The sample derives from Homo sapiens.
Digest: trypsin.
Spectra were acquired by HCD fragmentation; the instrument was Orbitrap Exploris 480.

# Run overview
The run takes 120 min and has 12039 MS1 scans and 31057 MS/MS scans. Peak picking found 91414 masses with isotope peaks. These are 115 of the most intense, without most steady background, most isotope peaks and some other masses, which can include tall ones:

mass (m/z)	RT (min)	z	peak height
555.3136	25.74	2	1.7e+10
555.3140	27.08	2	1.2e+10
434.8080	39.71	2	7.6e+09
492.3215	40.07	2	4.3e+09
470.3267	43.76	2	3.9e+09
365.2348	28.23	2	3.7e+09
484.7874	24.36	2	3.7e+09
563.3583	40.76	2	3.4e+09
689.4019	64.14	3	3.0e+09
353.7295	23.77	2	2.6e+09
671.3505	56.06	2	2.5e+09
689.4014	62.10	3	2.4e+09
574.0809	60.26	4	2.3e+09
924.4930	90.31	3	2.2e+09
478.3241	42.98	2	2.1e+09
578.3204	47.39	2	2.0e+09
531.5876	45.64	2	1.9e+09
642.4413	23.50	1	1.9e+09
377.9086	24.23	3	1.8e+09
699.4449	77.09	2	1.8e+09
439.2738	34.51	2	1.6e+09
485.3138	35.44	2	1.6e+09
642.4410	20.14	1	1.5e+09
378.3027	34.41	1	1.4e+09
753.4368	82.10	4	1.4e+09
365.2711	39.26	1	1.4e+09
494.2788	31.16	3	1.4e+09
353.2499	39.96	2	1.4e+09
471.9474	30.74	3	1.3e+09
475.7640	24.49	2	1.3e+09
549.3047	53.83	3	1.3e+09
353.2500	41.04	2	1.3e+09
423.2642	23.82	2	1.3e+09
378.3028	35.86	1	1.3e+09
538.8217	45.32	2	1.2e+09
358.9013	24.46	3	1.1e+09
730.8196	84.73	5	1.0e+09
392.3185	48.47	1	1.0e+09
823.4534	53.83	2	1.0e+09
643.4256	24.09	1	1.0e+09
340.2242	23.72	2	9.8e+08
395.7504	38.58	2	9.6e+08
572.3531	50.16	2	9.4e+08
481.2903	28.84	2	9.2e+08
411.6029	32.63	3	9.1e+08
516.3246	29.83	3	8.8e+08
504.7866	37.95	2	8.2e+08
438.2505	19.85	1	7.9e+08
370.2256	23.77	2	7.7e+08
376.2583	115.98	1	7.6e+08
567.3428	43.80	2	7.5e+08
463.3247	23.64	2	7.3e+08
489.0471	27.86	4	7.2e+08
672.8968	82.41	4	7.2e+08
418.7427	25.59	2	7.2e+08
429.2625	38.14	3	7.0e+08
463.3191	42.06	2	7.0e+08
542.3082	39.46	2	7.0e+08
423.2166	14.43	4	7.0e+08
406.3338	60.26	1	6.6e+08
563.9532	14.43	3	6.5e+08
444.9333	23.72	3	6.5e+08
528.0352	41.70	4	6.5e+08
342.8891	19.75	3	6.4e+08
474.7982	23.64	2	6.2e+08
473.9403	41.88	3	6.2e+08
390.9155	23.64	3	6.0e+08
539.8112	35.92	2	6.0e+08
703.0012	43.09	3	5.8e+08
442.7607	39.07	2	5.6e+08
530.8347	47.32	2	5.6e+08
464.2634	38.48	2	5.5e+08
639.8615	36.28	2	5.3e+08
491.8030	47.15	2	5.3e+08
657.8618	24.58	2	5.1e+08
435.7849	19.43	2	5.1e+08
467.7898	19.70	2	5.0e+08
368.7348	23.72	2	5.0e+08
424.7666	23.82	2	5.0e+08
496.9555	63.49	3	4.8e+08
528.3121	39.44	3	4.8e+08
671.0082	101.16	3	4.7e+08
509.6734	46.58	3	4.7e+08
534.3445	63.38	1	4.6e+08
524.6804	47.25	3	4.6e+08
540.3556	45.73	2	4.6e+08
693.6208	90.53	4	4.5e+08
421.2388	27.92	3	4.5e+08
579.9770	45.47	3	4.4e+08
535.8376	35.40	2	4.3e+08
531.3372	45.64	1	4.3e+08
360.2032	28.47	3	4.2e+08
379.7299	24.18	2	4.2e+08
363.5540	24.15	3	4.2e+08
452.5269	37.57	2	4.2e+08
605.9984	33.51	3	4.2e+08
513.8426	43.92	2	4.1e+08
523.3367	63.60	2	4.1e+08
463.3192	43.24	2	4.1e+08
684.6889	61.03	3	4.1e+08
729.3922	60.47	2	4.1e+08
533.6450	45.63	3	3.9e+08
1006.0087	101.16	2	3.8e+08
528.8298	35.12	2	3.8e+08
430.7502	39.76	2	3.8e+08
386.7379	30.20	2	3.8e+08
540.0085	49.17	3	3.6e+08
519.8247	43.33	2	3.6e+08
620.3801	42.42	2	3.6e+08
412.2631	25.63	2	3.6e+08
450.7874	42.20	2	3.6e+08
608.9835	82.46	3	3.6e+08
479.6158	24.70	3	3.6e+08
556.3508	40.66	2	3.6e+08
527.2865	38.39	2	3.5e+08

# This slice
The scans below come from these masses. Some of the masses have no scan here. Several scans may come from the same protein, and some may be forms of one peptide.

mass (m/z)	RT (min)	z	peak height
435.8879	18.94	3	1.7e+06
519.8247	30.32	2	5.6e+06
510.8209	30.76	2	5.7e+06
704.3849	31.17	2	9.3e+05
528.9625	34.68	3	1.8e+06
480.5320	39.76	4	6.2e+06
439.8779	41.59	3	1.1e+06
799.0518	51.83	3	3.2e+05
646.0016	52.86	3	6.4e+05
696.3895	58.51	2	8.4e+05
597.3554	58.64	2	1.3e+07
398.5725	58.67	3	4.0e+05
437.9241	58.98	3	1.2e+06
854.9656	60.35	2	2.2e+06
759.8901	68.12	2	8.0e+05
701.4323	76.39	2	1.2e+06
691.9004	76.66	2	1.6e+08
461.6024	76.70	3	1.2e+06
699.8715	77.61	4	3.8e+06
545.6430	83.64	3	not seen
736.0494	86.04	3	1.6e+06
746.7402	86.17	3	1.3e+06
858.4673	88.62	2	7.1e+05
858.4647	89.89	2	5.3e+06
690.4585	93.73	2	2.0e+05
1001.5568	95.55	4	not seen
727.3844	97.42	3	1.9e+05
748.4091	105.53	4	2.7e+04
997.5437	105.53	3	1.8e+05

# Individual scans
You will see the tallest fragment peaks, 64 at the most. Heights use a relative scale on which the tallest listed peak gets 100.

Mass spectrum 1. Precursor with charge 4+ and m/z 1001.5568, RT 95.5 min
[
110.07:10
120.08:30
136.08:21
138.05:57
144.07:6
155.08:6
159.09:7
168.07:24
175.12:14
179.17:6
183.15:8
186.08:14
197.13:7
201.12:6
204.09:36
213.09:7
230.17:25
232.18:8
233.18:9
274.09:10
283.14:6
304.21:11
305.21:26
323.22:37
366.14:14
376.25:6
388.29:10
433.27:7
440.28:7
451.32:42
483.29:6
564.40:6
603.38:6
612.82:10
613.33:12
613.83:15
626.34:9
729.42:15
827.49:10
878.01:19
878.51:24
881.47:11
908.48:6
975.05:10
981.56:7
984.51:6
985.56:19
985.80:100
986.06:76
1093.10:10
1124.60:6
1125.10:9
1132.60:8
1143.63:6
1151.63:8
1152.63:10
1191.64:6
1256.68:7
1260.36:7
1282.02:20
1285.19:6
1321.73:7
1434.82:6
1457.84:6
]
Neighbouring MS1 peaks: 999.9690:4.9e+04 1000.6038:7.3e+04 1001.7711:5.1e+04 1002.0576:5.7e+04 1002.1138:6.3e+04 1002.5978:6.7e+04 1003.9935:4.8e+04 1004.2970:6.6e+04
What each peak is:
* 451.32 = y1
* 304.21 = y2(2+)
* 483.29 = y6(2+)
* 1151.63 = y8
* 1321.73 = y10
* 1434.82 = y11
* 1124.60 = y20(2+)
* 433.27 = b1
* 603.38 = b3
* 881.47 = b5
* 1457.84 = b10
* 729.42 = b10(2+)
* 827.49 = b12(2+)
* 878.01 = b13(2+)
* 136.08 = Y immonium
* 305.21 = whole tag
* 878.51 = b13(2+) 13C
* 1125.10 = y20(2+) 13C
* 1152.63 = y8 13C
ID: (tmtpro)-QGLYDRLPPLPVTP(ox)GMEGAGVVIAVGEGVSDRK(tmtpro) via the M+1 peak (confidence 0.75) / (tmtpro)-QGLYDRLPPLPVTPGM(ox)EGAGVVIAVGEGVSDRK(tmtpro) via the M+1 peak (confidence 0.15)
The site of the modification is ambiguous.

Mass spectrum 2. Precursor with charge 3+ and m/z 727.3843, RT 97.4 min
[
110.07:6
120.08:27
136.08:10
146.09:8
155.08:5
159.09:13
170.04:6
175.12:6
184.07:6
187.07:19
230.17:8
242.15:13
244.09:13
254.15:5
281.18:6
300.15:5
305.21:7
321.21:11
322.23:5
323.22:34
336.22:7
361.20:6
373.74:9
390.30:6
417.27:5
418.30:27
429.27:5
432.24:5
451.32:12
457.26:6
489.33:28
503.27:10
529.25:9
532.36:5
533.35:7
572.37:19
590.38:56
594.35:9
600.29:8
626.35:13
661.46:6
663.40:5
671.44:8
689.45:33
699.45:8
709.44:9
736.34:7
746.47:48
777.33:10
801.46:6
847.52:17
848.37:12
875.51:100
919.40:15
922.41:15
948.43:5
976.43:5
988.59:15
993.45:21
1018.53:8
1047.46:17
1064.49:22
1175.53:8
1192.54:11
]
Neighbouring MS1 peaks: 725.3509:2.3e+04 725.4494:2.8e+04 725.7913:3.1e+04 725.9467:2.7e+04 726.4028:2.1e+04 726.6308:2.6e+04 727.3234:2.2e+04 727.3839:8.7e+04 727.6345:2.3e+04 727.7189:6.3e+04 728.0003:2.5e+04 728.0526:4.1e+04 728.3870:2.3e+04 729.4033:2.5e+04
What each peak is:
* 736.34 = y6
* 922.41 = y7
* 993.45 = y8
* 1064.49 = y9
* 1192.54 = y10
* 418.30 = b1
* 489.33 = b2
* 590.38 = b3
* 689.45 = b4
* 746.47 = b5
* 875.51 = b6
* 988.59 = b7
* 244.09 = y2-18
* 976.43 = y8-17
* 1047.46 = y9-17
* 1175.53 = y10-17
* 572.37 = b3-18
* 671.44 = b4-18
* 390.30 = a1
* 661.46 = a4
* 847.52 = a6
* 187.07 = int. GE
* 242.15 = int. LQ
* 300.15 = int. GEL
* 120.08 = F immonium
* 159.09 = W immonium
* 305.21 = whole tag
ID: (tmtpro)-LATVGELQAAWRNGFDQ (confidence 0.99)

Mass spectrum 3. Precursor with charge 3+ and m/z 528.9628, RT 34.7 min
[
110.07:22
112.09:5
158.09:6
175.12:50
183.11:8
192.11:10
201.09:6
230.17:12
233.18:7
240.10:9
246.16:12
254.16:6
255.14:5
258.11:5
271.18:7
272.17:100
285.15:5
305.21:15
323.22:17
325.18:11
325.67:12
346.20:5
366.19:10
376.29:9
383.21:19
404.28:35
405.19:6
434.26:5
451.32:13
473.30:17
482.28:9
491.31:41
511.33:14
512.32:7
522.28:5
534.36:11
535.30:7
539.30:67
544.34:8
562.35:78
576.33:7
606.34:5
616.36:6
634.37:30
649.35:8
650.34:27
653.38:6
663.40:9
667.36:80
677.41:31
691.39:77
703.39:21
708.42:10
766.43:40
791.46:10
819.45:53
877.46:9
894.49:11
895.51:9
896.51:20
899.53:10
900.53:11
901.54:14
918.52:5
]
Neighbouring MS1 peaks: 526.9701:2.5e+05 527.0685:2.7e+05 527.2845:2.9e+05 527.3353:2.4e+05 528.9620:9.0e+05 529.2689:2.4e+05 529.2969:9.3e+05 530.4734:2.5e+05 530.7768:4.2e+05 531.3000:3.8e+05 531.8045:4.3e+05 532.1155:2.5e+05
What each peak is:
* 175.12 = y1
* 246.16 = y2
* 383.21 = y3
* 192.11 = y3(2+)
* 482.28 = y4
* 539.30 = y5
* 667.36 = y6
* 766.43 = y7
* 894.49 = y8
* 404.28 = b1
* 491.31 = b2
* 562.35 = b3
* 691.39 = b4
* 819.45 = b5
* 918.52 = b6
* 158.09 = y1-17
* 366.19 = y3-17
* 522.28 = y5-17
* 650.34 = y6-17
* 325.67 = y6-17(2+)
* 877.46 = y8-17
* 473.30 = b2-18
* 544.34 = b3-18
* 376.29 = a1
* 534.36 = a3
* 663.40 = a4
* 791.46 = a5
* 201.09 = int. AQ(deam)
* 258.11 = int. Q(deam)Q
* 285.15 = int. VQG
* 110.07 = H immonium
* 112.09 = R-17 immonium
* 305.21 = whole tag
ID: (tmtpro)-VSAQ(deam)QVQGVHAR (confidence 0.99)

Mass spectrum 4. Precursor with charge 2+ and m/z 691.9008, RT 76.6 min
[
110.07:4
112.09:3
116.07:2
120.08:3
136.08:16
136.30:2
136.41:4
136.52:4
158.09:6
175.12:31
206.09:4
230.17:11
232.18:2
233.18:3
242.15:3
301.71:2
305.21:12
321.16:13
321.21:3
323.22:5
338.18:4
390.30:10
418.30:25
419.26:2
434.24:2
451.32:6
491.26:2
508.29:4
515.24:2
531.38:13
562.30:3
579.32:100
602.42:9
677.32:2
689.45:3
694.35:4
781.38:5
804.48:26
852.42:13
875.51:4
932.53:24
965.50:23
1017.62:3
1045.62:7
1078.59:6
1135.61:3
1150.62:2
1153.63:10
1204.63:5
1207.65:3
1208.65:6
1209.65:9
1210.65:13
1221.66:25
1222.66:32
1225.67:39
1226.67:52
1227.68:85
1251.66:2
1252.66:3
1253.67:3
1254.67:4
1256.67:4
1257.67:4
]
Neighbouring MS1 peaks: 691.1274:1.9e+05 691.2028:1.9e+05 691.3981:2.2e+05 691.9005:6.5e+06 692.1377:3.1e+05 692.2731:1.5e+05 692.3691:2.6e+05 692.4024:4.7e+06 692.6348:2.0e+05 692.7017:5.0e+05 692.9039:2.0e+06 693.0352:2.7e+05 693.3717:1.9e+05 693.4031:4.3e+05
What each peak is:
* 175.12 = y1
* 338.18 = y2
* 508.29 = y4
* 579.32 = y5
* 694.35 = y6
* 781.38 = y7
* 852.42 = y8
* 965.50 = y9
* 418.30 = b1
* 531.38 = b2
* 602.42 = b3
* 689.45 = b4
* 804.48 = b5
* 875.51 = b6
* 932.53 = b7
* 1045.62 = b8
* 158.09 = y1-17
* 321.16 = y2-17
* 434.24 = y3-17
* 491.26 = y4-17
* 562.30 = y5-17
* 677.32 = y6-17
* 390.30 = a1
* 1017.62 = a8
* 242.15 = int. AGL
* 112.09 = R-17 immonium
* 136.08 = Y immonium
* 305.21 = whole tag
ID: (tmtpro)-LLASDAGLYR (confidence 0.99)

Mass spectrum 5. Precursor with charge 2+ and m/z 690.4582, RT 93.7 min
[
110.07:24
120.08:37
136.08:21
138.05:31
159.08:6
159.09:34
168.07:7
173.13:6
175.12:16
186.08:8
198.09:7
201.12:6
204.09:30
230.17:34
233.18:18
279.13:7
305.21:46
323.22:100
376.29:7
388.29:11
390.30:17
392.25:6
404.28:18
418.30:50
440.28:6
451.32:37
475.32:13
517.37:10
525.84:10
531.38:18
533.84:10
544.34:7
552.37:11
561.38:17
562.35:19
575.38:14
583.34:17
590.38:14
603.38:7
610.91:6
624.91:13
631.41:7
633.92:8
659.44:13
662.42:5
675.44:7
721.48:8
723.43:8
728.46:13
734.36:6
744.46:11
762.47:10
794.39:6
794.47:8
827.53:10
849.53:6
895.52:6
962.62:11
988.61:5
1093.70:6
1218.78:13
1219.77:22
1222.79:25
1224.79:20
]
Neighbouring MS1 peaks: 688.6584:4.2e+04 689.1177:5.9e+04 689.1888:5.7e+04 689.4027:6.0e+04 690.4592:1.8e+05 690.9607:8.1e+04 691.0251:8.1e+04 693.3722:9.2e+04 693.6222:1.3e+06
What each peak is: none made
ID: none found

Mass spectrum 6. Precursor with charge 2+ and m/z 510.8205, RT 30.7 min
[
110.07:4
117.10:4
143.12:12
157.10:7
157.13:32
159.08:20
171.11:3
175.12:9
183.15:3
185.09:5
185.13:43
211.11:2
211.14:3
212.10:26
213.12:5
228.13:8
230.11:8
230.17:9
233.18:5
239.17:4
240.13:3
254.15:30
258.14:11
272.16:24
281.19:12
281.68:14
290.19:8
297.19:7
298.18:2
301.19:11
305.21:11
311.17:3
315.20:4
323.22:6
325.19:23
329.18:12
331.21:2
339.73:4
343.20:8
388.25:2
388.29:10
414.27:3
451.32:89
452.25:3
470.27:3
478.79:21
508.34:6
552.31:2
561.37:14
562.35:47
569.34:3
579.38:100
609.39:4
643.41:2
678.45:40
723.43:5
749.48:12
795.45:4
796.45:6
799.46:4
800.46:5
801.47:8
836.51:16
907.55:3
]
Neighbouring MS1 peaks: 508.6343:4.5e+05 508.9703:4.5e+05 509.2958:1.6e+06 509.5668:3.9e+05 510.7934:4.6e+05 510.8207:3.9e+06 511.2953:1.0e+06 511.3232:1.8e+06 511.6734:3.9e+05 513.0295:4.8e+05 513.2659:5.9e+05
What each peak is:
* 451.32 = y1
* 579.38 = y2
* 678.45 = y3
* 749.48 = y4
* 836.51 = y5
* 907.55 = y6
* 185.13 = b2
* 272.16 = b3
* 343.20 = b4
* 561.37 = y2-18
* 562.35 = y2-17
* 254.15 = b3-18
* 325.19 = b4-18
* 552.31 = b6-18
* 157.13 = a2
* 315.20 = a4
* 143.12 = int. AV-28
* 159.08 = int. AS
* 171.11 = int. AV
* 212.10 = int. ASA-18
* 228.13 = int. VQ
* 230.11 = int. ASA
* 240.13 = int. SAV-18
* 258.14 = int. SAV
* 329.18 = int. ASAV
* 305.21 = whole tag
ID: IASAVQK(tmtpro) (confidence 0.98)

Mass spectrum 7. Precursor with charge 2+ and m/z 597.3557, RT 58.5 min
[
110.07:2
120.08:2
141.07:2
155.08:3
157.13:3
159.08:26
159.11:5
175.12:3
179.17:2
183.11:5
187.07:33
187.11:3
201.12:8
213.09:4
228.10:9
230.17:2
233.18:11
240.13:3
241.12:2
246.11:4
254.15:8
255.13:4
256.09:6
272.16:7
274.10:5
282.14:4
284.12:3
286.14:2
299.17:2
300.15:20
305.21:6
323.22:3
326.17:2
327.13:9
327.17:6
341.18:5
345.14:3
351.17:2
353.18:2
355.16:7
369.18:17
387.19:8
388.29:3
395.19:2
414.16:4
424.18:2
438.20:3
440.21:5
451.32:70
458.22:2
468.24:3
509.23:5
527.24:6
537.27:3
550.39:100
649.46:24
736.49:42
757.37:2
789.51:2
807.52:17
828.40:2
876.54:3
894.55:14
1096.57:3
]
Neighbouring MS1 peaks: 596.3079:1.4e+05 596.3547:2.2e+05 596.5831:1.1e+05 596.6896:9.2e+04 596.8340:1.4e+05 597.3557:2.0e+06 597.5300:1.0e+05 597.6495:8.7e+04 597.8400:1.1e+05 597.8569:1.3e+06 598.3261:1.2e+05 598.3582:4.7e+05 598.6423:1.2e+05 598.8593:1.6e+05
What each peak is:
* 451.32 = y1
* 550.39 = y2
* 649.46 = y3
* 736.49 = y4
* 807.52 = y5
* 894.55 = y6
* 187.07 = b2
* 300.15 = b3
* 387.19 = b4
* 458.22 = b5
* 789.51 = y5-18
* 876.54 = y6-18
* 282.14 = b3-18
* 369.18 = b4-18
* 440.21 = b5-18
* 527.24 = b6-18
* 159.08 = a2
* 272.16 = a3
* 159.11 = int. SV-28
* 183.11 = int. LS-18
* 187.11 = int. SV
* 201.12 = int. LS
* 228.10 = int. SAS-18
* 246.11 = int. SAS
* 305.21 = whole tag
ID: DALSASVVK(tmtpro) (confidence 0.99)

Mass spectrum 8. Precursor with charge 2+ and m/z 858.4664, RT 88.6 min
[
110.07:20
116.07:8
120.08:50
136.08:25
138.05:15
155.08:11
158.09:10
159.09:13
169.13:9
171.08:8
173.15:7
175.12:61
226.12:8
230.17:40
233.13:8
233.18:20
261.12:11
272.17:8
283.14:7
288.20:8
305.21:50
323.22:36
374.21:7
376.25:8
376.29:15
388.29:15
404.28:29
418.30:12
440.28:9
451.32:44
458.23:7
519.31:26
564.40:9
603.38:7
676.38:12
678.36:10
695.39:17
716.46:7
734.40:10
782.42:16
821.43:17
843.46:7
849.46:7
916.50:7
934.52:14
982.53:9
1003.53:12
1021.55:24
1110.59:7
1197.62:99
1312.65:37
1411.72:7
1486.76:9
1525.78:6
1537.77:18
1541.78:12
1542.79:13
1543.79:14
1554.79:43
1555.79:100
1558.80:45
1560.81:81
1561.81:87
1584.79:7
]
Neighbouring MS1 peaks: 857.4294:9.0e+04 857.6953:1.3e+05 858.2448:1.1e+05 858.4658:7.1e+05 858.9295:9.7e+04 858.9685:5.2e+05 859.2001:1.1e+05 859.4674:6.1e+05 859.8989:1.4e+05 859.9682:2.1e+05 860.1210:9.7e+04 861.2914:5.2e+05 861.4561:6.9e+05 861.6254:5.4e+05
What each peak is:
* 175.12 = y1
* 695.39 = y5
* 782.42 = y6
* 982.53 = y8
* 1110.59 = y9
* 1197.62 = y10
* 1312.65 = y11
* 404.28 = b1
* 519.31 = b2
* 734.40 = b4
* 821.43 = b5
* 934.52 = b6
* 1021.55 = b7
* 158.09 = y1-17
* 678.36 = y5-17
* 916.50 = b6-18
* 1003.53 = b7-18
* 376.29 = a1
* 849.46 = precursor-18(2+)
* 374.21 = int. PYL
* 120.08 = F immonium
* 136.08 = Y immonium
* 305.21 = whole tag
ID: (tmtpro)-VN(deam)SQSLSPYLFR (confidence 0.99)

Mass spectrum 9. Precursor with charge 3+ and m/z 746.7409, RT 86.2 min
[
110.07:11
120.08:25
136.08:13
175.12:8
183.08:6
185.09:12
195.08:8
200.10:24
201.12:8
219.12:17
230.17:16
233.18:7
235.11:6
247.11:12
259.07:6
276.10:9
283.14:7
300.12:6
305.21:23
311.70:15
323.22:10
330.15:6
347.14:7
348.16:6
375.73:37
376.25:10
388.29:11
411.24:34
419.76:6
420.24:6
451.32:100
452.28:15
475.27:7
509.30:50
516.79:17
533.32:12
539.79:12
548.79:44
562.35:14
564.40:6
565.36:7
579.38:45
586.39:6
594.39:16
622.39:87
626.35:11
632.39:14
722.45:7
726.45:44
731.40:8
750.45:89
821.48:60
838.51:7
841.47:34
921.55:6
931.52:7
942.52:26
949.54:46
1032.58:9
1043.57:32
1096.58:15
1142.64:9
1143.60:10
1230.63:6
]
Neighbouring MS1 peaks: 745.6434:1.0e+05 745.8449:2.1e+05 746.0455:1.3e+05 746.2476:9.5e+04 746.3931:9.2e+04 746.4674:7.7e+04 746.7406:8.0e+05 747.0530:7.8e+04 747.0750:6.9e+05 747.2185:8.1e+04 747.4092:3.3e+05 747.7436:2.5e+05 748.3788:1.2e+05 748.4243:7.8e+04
What each peak is:
* 451.32 = y1
* 579.38 = y2
* 726.45 = y3
* 841.47 = y4
* 942.52 = y5
* 1043.57 = y6
* 1142.64 = y7
* 452.28 = b1
* 509.30 = b2
* 622.39 = b3
* 750.45 = b4
* 821.48 = b5
* 949.54 = b6
* 1096.58 = b7
* 562.35 = y2-17
* 1032.58 = b7-64
* 594.39 = a3
* 722.45 = a4
* 921.55 = a6
* 200.10 = int. QA
* 201.12 = int. VT
* 219.12 = int. M(ox)V-28
* 247.11 = int. M(ox)V
* 276.10 = int. QM(ox)
* 330.15 = int. M(ox)VT-18
* 347.14 = int. AQM(ox)
* 348.16 = int. M(ox)VT
* 120.08 = F immonium
* 305.21 = whole tag
ID: (tmtpro)-FGIQAQM(ox)VTTDFQK(tmtpro) (confidence 0.99)

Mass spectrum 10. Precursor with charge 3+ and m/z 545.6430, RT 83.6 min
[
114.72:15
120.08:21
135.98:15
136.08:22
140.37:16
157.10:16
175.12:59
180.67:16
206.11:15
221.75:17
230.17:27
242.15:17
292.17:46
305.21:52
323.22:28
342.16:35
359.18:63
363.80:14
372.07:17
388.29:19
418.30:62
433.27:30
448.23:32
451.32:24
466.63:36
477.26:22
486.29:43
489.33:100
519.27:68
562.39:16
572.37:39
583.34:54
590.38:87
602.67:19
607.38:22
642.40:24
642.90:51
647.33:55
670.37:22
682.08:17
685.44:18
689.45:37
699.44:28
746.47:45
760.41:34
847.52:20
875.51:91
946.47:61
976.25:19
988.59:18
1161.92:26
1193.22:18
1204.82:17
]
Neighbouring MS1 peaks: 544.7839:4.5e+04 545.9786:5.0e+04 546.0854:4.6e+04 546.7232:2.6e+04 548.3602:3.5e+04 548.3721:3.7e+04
Compared with scan 2, this peptide measures about 545.22 Da lighter. Shared peaks include that scan's b1, b2, b3, b4, b5, b6 and b7. Shifted by that mass: scan 2's y8 to 448.23 (y3 here), y9 to 519.27 (y4 here), y10 to 647.33 (y5 here).
What each peak is:
* 175.12 = y1
* 448.23 = y3
* 519.27 = y4
* 647.33 = y5
* 760.41 = y6
* 946.47 = y8
* 418.30 = b1
* 489.33 = b2
* 590.38 = b3
* 689.45 = b4
* 746.47 = b5
* 875.51 = b6
* 988.59 = b7
* 359.18 = y2-18
* 572.37 = b3-18
* 562.39 = a3
* 847.52 = a6
* 157.10 = int. VG
* 242.15 = int. LQ
* 305.21 = whole tag
ID: (tmtpro)-LATVGELQAAW(ox)R (confidence 0.75)

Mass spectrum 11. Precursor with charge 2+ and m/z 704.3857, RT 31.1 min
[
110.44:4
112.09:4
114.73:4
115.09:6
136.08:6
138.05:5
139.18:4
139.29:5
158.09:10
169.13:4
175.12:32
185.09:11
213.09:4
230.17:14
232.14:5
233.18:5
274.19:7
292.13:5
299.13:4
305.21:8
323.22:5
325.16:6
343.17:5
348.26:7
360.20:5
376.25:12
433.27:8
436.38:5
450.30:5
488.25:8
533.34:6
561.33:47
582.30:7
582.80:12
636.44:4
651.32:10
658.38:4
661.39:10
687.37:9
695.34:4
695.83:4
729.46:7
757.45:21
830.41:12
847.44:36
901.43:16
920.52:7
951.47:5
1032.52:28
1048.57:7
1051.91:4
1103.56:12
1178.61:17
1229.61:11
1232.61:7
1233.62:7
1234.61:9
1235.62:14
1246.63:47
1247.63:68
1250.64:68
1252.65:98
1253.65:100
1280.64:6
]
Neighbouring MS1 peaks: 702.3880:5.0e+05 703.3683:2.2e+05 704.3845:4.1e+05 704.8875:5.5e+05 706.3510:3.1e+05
What each peak is:
* 175.12 = y1
* 232.14 = y2
* 360.20 = y3
* 488.25 = y4
* 651.32 = y5
* 847.44 = y7
* 1032.52 = y9
* 376.25 = b1
* 433.27 = b2
* 561.33 = b3
* 658.38 = b4
* 757.45 = b5
* 920.52 = b6
* 1048.57 = b7
* 158.09 = y1-17
* 343.17 = y3-17
* 830.41 = y7-17
* 348.26 = a1
* 533.34 = a3
* 729.46 = a5
* 112.09 = R-17 immonium
* 136.08 = Y immonium
* 305.21 = whole tag
ID: (tmtpro)-AGQPVYQQGR (confidence 0.99)

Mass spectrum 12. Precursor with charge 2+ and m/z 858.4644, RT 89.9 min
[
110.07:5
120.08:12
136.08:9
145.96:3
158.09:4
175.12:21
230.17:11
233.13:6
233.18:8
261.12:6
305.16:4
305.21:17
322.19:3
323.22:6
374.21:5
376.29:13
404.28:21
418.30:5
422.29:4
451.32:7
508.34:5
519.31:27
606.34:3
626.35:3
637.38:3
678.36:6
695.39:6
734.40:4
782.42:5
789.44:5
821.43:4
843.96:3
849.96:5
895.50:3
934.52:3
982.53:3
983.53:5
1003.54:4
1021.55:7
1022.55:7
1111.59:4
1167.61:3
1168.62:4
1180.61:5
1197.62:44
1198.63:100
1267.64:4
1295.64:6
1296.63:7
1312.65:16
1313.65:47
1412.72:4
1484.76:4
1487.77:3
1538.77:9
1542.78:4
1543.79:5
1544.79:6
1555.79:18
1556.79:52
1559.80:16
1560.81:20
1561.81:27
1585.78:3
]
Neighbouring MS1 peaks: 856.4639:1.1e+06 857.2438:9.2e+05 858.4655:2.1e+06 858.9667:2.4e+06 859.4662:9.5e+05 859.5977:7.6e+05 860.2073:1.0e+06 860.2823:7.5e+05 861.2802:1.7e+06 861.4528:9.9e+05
The same precursor as scan 8. Recurring here: scan 8's b6, b7, y1, y5, y6, y8, y10 and y11.
What each peak is:
* 175.12 = y1
* 322.19 = y2
* 695.39 = y5
* 782.42 = y6
* 895.50 = y7
* 982.53 = y8
* 1197.62 = y10
* 1312.65 = y11
* 404.28 = b1
* 519.31 = b2
* 606.34 = b3
* 734.40 = b4
* 821.43 = b5
* 934.52 = b6
* 1021.55 = b7
* 158.09 = y1-17
* 305.16 = y2-17
* 678.36 = y5-17
* 1003.54 = b7-18
* 376.29 = a1
* 849.96 = precursor-17(2+)
* 374.21 = int. PYL
* 120.08 = F immonium
* 136.08 = Y immonium
* 305.21 = whole tag
* 1022.55 = b7 13C
ID: (tmtpro)-VN(deam)SQSLSPYLFR (confidence 0.99)

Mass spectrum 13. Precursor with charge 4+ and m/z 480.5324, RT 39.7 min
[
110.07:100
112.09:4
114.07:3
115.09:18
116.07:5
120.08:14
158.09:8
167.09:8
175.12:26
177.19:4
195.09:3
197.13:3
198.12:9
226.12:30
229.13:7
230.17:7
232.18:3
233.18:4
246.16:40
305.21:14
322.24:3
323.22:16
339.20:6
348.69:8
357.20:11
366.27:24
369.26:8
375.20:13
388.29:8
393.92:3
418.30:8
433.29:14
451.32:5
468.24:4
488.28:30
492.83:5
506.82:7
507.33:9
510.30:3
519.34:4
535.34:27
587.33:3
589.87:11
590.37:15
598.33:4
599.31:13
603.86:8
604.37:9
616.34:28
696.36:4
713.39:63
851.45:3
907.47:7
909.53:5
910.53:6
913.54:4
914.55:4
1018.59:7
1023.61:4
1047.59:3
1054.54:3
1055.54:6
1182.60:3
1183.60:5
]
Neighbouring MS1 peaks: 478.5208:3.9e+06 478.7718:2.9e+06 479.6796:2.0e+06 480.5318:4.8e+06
What each peak is:
* 175.12 = y1
* 246.16 = y2
* 375.20 = y3
* 488.28 = y4
* 616.34 = y5
* 713.39 = y6
* 357.20 = y6(2+)
* 907.47 = y8
* 1054.54 = y9
* 1182.60 = y10
* 369.26 = b1(2+)
* 433.29 = b2(2+)
* 506.82 = b3(2+)
* 535.34 = b4(2+)
* 603.86 = b5(2+)
* 158.09 = y1-17
* 229.13 = y2-17
* 598.33 = y5-18
* 599.31 = y5-17
* 696.36 = y6-17
* 348.69 = y6-17(2+)
* 167.09 = int. GH-28
* 195.09 = int. GH
* 198.12 = int. PQ-28
* 226.12 = int. PQ
* 339.20 = int. PQI
* 468.24 = int. PQIE
* 110.07 = H immonium
* 112.09 = R-17 immonium
* 120.08 = F immonium
* 305.21 = whole tag
* 507.33 = b3(2+) 13C
* 604.37 = b5(2+) 13C
ID: (tmtpro)-K(tmtpro)QFGHPQIEAR (confidence 0.99)

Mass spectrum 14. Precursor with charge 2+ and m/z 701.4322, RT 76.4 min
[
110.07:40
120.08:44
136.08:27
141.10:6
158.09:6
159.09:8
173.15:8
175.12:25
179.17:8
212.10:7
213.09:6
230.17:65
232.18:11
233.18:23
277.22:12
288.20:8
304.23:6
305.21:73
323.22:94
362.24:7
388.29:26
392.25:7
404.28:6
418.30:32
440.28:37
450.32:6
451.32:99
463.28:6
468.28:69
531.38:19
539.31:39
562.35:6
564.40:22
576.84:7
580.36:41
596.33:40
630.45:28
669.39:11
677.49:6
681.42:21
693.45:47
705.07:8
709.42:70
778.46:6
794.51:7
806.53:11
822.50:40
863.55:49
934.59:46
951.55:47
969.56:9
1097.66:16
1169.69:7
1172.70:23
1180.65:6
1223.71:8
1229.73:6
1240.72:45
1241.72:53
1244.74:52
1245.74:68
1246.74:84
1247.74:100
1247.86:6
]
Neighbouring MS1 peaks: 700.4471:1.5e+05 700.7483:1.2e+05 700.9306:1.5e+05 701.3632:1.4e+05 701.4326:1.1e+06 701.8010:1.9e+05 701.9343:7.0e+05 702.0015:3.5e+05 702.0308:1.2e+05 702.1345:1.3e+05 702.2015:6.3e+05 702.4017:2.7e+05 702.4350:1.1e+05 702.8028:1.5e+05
What each peak is:
* 451.32 = y1
* 580.36 = y2
* 693.45 = y3
* 806.53 = y4
* 863.55 = y5
* 934.59 = y6
* 468.28 = b1
* 539.31 = b2
* 596.33 = b3
* 709.42 = b4
* 822.50 = b5
* 951.55 = b6
* 562.35 = y2-18
* 440.28 = a1
* 681.42 = a4
* 794.51 = a5
* 136.08 = Y immonium
* 305.21 = whole tag
ID: (tmtpro)-YAGLLEK(tmtpro) (confidence 0.99)

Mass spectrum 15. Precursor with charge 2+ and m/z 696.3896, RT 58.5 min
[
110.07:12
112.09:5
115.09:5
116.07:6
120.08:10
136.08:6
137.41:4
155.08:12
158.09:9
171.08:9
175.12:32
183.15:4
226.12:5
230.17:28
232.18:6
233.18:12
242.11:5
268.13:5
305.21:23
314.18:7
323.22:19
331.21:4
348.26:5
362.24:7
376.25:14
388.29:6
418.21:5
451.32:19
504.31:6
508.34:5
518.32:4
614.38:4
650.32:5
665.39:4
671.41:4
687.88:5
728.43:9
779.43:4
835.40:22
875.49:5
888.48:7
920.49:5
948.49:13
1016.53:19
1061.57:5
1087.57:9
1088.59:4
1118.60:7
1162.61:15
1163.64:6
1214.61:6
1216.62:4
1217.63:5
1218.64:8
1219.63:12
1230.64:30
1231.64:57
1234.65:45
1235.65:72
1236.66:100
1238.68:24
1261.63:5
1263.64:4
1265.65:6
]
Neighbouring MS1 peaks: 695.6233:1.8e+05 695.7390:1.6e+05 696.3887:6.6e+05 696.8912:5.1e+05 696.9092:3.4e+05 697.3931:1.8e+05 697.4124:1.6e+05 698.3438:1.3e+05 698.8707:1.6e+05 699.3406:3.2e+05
What each peak is:
* 175.12 = y1
* 331.21 = y3
* 671.41 = y7
* 728.43 = y8
* 888.48 = y9
* 1016.53 = y10
* 376.25 = b1
* 504.31 = b2
* 835.40 = b6
* 948.49 = b7
* 1061.57 = b8
* 1118.60 = b9
* 158.09 = y1-17
* 314.18 = y3-17
* 348.26 = a1
* 920.49 = a7
* 687.88 = precursor-17(2+)
* 112.09 = R-17 immonium
* 305.21 = whole tag
ID: (tmtpro)-AQC(cam)GGGLLGVR (confidence 0.99)

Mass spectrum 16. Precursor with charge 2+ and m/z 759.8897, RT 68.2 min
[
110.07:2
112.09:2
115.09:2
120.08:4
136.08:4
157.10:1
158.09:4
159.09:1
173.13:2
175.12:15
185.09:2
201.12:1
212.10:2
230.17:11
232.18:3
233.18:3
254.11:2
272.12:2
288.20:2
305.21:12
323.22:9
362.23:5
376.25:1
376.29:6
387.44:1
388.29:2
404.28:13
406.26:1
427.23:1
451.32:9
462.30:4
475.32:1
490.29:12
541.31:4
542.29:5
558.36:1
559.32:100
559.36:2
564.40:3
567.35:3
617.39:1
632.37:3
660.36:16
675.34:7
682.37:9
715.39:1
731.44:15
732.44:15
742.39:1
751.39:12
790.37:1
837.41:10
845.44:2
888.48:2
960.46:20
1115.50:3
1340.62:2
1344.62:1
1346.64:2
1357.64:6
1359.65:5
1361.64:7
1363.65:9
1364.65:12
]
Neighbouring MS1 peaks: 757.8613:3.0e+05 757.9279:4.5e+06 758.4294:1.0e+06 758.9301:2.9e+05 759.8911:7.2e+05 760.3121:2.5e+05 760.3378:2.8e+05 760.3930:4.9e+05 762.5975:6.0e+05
What each peak is:
* 175.12 = y1
* 288.20 = y2
* 559.32 = y5
* 837.41 = y7
* 1115.50 = y9
* 404.28 = b1
* 567.35 = b2
* 682.37 = b3
* 845.44 = b4
* 960.46 = b5
* 158.09 = y1-17
* 541.31 = y5-18
* 542.29 = y5-17
* 376.29 = a1
* 157.10 = int. PS-28
* 173.13 = int. SL-28
* 185.09 = int. PS
* 201.12 = int. SL
* 254.11 = int. PSS-18
* 272.12 = int. PSS
* 112.09 = R-17 immonium
* 136.08 = Y immonium
* 305.21 = whole tag
ID: (tmtpro)-VYDYDPSSLR (confidence 0.99)

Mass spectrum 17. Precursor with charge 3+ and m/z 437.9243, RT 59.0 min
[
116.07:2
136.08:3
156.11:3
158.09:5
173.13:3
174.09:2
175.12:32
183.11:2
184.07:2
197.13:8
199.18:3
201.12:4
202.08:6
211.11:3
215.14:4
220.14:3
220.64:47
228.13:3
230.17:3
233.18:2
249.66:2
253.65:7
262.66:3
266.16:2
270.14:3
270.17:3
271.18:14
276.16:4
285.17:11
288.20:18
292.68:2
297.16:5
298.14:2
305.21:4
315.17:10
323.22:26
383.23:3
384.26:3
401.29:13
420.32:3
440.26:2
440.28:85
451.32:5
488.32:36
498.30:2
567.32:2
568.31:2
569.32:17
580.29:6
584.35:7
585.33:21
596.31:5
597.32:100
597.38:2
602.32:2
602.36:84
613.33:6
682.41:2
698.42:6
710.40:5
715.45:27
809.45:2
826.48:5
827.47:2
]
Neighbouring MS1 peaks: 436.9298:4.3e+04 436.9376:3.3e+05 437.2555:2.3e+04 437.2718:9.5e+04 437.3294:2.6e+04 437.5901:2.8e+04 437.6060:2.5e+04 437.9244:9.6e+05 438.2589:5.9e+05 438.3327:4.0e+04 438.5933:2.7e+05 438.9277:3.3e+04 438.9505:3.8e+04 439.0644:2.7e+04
What each peak is:
* 175.12 = y1
* 288.20 = y2
* 401.29 = y3
* 488.32 = y4
* 602.36 = y5
* 715.45 = y6
* 597.32 = b2
* 710.40 = b3
* 158.09 = y1-17
* 271.18 = y2-17
* 384.26 = y3-17
* 584.35 = y5-18
* 585.33 = y5-17
* 292.68 = y5-18(2+)
* 698.42 = y6-17
* 826.48 = y7-18
* 440.28 = a1
* 569.32 = a2
* 682.41 = a3
* 173.13 = int. SL-28
* 174.09 = int. NS-28
* 183.11 = int. SL-18
* 184.07 = int. NS-18
* 201.12 = int. SL
* 202.08 = int. NS
* 228.13 = int. IN
* 297.16 = int. INS-18
* 315.17 = int. INS
* 136.08 = Y immonium
* 305.21 = whole tag
ID: (tmtpro)-YEINSLIR (confidence 0.99)

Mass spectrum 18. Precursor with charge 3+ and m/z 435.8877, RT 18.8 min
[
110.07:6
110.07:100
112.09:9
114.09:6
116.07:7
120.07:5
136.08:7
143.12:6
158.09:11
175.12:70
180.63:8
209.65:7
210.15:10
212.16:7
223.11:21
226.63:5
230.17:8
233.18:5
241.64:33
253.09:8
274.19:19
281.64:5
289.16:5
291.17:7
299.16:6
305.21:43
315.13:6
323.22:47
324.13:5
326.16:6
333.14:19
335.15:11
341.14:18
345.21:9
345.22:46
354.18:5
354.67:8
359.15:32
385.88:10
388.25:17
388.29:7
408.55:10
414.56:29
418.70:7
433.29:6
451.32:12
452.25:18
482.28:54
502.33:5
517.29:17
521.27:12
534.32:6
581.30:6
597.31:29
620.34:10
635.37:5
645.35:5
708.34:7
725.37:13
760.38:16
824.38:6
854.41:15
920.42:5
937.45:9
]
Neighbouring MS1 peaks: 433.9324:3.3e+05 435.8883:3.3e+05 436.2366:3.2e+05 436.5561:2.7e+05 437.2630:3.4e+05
What each peak is:
* 175.12 = y1
* 274.19 = y2
* 345.22 = y3
* 482.28 = y4
* 241.64 = y4(2+)
* 597.31 = y5
* 299.16 = y5(2+)
* 725.37 = y6
* 854.41 = y7
* 452.25 = b1
* 581.30 = b2
* 824.38 = b4
* 158.09 = y1-17
* 708.34 = y6-17
* 354.18 = y6-18(2+)
* 354.67 = y6-17(2+)
* 418.70 = y7-18(2+)
* 517.29 = b2-64
* 645.35 = b3-64
* 760.38 = b4-64
* 414.56 = precursor-64(3+)
* 253.09 = int. DH
* 324.13 = int. DHA
* 110.07 = H immonium
* 112.09 = R-17 immonium
* 305.21 = whole tag
ID: (tmtpro)-M(ox)EQDHAVR (confidence 0.99)

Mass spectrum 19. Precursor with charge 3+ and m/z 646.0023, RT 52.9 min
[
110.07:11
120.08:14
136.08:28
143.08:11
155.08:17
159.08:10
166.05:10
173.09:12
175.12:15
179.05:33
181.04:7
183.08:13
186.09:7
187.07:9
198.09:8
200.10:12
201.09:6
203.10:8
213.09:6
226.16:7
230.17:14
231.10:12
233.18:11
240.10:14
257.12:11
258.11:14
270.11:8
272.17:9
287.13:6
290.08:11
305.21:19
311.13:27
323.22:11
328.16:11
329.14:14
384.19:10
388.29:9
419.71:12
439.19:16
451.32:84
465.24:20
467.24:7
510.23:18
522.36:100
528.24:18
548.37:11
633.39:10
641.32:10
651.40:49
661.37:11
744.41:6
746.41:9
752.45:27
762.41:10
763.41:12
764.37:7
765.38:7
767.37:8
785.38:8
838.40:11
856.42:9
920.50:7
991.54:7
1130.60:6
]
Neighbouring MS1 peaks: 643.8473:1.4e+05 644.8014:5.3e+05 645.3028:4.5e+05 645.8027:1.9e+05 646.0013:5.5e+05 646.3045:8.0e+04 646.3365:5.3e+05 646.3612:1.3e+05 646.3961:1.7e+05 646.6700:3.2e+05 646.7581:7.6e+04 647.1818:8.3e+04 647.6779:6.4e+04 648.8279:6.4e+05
What each peak is:
* 451.32 = y1
* 226.16 = y1(2+)
* 522.36 = y2
* 651.40 = y3
* 752.45 = y4
* 201.09 = b2
* 329.14 = b3
* 528.24 = b5
* 641.32 = b6
* 785.38 = b8
* 856.42 = b9
* 633.39 = y3-18
* 920.50 = y6-18
* 991.54 = y7-18
* 183.08 = b2-18
* 311.13 = b3-18
* 439.19 = b4-18
* 510.23 = b5-18
* 767.37 = b8-18
* 838.40 = b9-18
* 173.09 = a2
* 143.08 = int. AA
* 159.08 = int. SA
* 187.07 = int. AD
* 200.10 = int. AQ
* 203.10 = int. TE-28
* 213.09 = int. TE-18
* 231.10 = int. TE
* 257.12 = int. QQ
* 258.11 = int. AAD
* 287.13 = int. GSAA
* 328.16 = int. AQQ
* 305.21 = whole tag
ID: EAQQALGSAAADATEAK(tmtpro) (confidence 0.99)

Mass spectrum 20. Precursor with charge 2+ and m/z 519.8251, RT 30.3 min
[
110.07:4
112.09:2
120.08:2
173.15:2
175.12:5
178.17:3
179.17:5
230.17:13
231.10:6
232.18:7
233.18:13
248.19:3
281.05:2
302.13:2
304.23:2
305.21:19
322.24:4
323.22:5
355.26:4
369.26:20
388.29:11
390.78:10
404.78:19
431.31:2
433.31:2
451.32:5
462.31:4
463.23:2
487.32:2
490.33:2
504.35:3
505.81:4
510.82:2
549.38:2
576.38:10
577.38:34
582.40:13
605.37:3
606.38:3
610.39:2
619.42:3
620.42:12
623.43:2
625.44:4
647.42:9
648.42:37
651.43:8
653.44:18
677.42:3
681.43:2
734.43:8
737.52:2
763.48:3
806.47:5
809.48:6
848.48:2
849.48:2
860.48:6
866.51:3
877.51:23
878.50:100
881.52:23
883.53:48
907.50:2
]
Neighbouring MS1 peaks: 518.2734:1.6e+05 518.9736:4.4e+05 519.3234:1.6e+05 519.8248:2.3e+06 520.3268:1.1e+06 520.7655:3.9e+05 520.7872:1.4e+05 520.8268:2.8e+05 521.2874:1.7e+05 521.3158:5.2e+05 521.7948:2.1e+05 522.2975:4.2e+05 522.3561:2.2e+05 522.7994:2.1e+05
What each peak is: none made
ID: no peptide assigned

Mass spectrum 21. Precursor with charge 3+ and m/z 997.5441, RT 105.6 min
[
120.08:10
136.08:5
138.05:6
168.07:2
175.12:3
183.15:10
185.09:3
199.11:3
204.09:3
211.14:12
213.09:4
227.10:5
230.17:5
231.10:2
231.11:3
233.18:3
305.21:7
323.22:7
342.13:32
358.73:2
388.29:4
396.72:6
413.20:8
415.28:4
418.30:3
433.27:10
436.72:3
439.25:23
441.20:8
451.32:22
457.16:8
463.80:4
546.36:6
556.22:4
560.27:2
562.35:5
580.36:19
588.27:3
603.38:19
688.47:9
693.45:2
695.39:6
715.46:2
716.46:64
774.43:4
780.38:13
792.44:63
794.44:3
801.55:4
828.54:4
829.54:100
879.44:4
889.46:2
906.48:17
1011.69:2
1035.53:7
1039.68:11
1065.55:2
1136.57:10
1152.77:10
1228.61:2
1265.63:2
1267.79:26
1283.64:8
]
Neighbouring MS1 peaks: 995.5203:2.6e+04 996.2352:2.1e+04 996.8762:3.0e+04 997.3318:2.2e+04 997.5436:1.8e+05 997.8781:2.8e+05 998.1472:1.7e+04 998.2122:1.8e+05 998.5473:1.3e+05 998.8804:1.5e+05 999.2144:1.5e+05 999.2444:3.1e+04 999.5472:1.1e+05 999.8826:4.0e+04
What each peak is:
* 451.32 = y1
* 580.36 = y2
* 695.39 = y3
* 792.44 = y4
* 396.72 = y4(2+)
* 906.48 = y5
* 1035.53 = y6
* 1136.57 = y7
* 1283.64 = y8
* 433.27 = b1
* 546.36 = b2
* 603.38 = b3
* 716.46 = b4
* 829.54 = b5
* 1039.68 = b7
* 1152.77 = b8
* 1267.79 = b9
* 562.35 = y2-18
* 774.43 = y4-18
* 889.46 = y5-17
* 1265.63 = y8-18
* 688.47 = a4
* 801.55 = a5
* 1011.69 = a7
* 183.15 = int. IP-28
* 185.09 = int. DP-28
* 199.11 = int. PE-28
* 211.14 = int. IP
* 213.09 = int. DP
* 227.10 = int. PE
* 231.10 = int. TE
* 342.13 = int. DPE
* 439.25 = int. PLLD
* 441.20 = int. PEDV
* 457.16 = int. DPED
* 588.27 = int. PEDVF
* 120.08 = F immonium
* 305.21 = whole tag
ID: (tmtpro)-QLGIIPLLDPEDVFTENPDEK(tmtpro) (confidence 0.99)

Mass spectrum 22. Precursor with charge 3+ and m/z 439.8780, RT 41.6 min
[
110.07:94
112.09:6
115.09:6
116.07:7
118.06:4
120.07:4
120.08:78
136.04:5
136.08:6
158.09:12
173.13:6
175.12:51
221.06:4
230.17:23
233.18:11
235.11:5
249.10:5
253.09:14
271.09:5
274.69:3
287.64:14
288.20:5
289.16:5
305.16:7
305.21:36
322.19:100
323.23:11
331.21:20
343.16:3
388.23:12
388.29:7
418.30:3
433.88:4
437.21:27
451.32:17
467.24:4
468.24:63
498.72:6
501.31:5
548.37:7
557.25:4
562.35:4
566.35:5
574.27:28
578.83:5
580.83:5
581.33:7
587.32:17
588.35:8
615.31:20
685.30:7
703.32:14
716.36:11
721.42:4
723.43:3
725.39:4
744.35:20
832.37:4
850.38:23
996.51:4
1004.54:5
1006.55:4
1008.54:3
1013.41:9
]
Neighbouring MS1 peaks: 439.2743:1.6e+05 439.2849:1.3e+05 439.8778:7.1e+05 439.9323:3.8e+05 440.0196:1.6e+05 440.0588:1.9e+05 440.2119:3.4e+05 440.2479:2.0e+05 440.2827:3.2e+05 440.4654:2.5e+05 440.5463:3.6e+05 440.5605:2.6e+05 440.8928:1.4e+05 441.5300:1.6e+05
What each peak is:
* 175.12 = y1
* 322.19 = y2
* 437.21 = y3
* 574.27 = y4
* 287.64 = y4(2+)
* 703.32 = y5
* 235.11 = y5(3+)
* 850.38 = y6
* 468.24 = b1
* 615.31 = b2
* 744.35 = b3
* 498.72 = b5(2+)
* 158.09 = y1-17
* 305.16 = y2-17
* 557.25 = y4-17
* 685.30 = y5-18
* 343.16 = y5-18(2+)
* 832.37 = y6-18
* 587.32 = a2
* 716.36 = a3
* 433.88 = precursor-18(3+)
* 253.09 = int. HD
* 110.07 = H immonium
* 112.09 = R-17 immonium
* 120.08 = F immonium
* 305.21 = whole tag
ID: (tmtpro)-M(diox)FEHDFR (confidence 0.90)

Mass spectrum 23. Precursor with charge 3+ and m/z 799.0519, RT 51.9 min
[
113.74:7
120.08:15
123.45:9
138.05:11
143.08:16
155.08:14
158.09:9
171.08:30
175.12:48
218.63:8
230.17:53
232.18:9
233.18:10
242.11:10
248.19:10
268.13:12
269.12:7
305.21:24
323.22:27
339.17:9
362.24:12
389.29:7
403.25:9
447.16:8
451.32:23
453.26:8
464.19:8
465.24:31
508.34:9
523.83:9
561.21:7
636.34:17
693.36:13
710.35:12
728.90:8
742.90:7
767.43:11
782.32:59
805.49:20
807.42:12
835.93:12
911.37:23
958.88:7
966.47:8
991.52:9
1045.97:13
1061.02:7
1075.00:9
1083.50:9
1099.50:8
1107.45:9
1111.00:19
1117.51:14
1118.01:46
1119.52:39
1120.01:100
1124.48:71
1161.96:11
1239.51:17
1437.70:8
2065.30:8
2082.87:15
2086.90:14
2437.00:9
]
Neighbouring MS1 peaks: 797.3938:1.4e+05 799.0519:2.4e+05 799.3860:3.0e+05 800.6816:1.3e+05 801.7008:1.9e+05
What each peak is:
* 175.12 = y1
* 464.19 = y3
* 782.32 = y6
* 911.37 = y7
* 1124.48 = y9
* 1239.51 = y10
* 465.24 = b1
* 636.34 = b5(2+)
* 693.36 = b6(2+)
* 742.90 = b7(2+)
* 807.42 = b8(2+)
* 835.93 = b9(2+)
* 158.09 = y1-17
* 447.16 = y3-17
* 561.21 = y4-17
* 1107.45 = y9-17
* 120.08 = F immonium
* 305.21 = whole tag
ID: (tmtpro)-C(cam)VC(cam)K(tmtpro)DNVEGFNC(cam)ER (confidence 0.99)

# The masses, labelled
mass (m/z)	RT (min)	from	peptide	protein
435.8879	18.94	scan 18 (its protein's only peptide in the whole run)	(tmtpro)-M(ox)EQDHAVR	STK10 (rests on one peptide)
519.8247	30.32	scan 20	not assigned	-
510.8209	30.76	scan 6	IASAVQK(tmtpro)	LAMC1 (or a close relative)
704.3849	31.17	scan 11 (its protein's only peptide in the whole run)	(tmtpro)-AGQPVYQQGR	MICAL1 (rests on one peptide)
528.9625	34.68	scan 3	(tmtpro)-VSAQ(deam)QVQGVHAR	SPP2
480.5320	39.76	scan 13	(tmtpro)-K(tmtpro)QFGHPQIEAR	SPTB
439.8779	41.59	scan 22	(tmtpro)-M(diox)FEHDFR	VCAN
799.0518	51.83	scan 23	(tmtpro)-C(cam)VC(cam)K(tmtpro)DNVEGFNC(cam)ER	LAMC1
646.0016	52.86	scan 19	EAQQALGSAAADATEAK(tmtpro)	LAMC1
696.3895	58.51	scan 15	(tmtpro)-AQC(cam)GGGLLGVR	VCAN
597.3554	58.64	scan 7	DALSASVVK(tmtpro)	SPP2
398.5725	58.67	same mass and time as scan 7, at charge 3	DALSASVVK(tmtpro)	SPP2
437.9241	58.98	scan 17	(tmtpro)-YEINSLIR	VCAN
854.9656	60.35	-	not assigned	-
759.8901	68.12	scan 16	(tmtpro)-VYDYDPSSLR	SPP2
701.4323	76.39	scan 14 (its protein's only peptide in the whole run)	(tmtpro)-YAGLLEK(tmtpro)	PAFAH1B1 (rests on one peptide)
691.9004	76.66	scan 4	(tmtpro)-LLASDAGLYR	VCAN
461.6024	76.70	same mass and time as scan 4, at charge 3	(tmtpro)-LLASDAGLYR	VCAN
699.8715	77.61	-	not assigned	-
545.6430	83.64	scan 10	(tmtpro)-LATVGELQAAW(ox)R (uncertain)	VCAN, if the peptide is right
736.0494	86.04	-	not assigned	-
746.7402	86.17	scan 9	(tmtpro)-FGIQAQM(ox)VTTDFQK(tmtpro)	PSMB3
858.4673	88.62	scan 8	(tmtpro)-VN(deam)SQSLSPYLFR	SPP2
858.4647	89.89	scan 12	(tmtpro)-VN(deam)SQSLSPYLFR	SPP2
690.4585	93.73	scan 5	not assigned	-
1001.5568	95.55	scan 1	(tmtpro)-QGLYDRLPPLPVTP(ox)GMEGAGVVIAVGEGVSDRK(tmtpro) via the M+1 peak (site uncertain)	VAT1
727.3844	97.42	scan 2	(tmtpro)-LATVGELQAAWRNGFDQ	VCAN
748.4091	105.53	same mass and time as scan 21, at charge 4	(tmtpro)-QLGIIPLLDPEDVFTENPDEK(tmtpro)	SPTB
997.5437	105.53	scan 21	(tmtpro)-QLGIIPLLDPEDVFTENPDEK(tmtpro)	SPTB

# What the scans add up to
- Scans 2, 4, 15, 17 and 22: 5 peptides of Versican core protein (VCAN, P13611). These scans cover residues 120-129, 277-293, 313-323, 3232-3238 and 3315-3322 of its 3396 residues. Scan 10 may belong here too.
- Scans 3, 7, 8, 12 and 16: 4 peptides of Secreted phosphoprotein 24 (SPP2, Q13103). These scans cover residues 32-62 and 122-133 of its 211 residues.
- Scans 6, 19 and 23: 3 peptides of Laminin subunit gamma-1 (LAMC1, P11047). These scans cover residues 463-476, 1407-1423 and 1432-1438 of its 1609 residues. 1 of the peptides could also come from a close relative.
- Scans 13 and 21: 2 peptides of Spectrin beta chain, erythrocytic (SPTB, P11277). These scans cover residues 244-264 and 707-717 of its 2137 residues.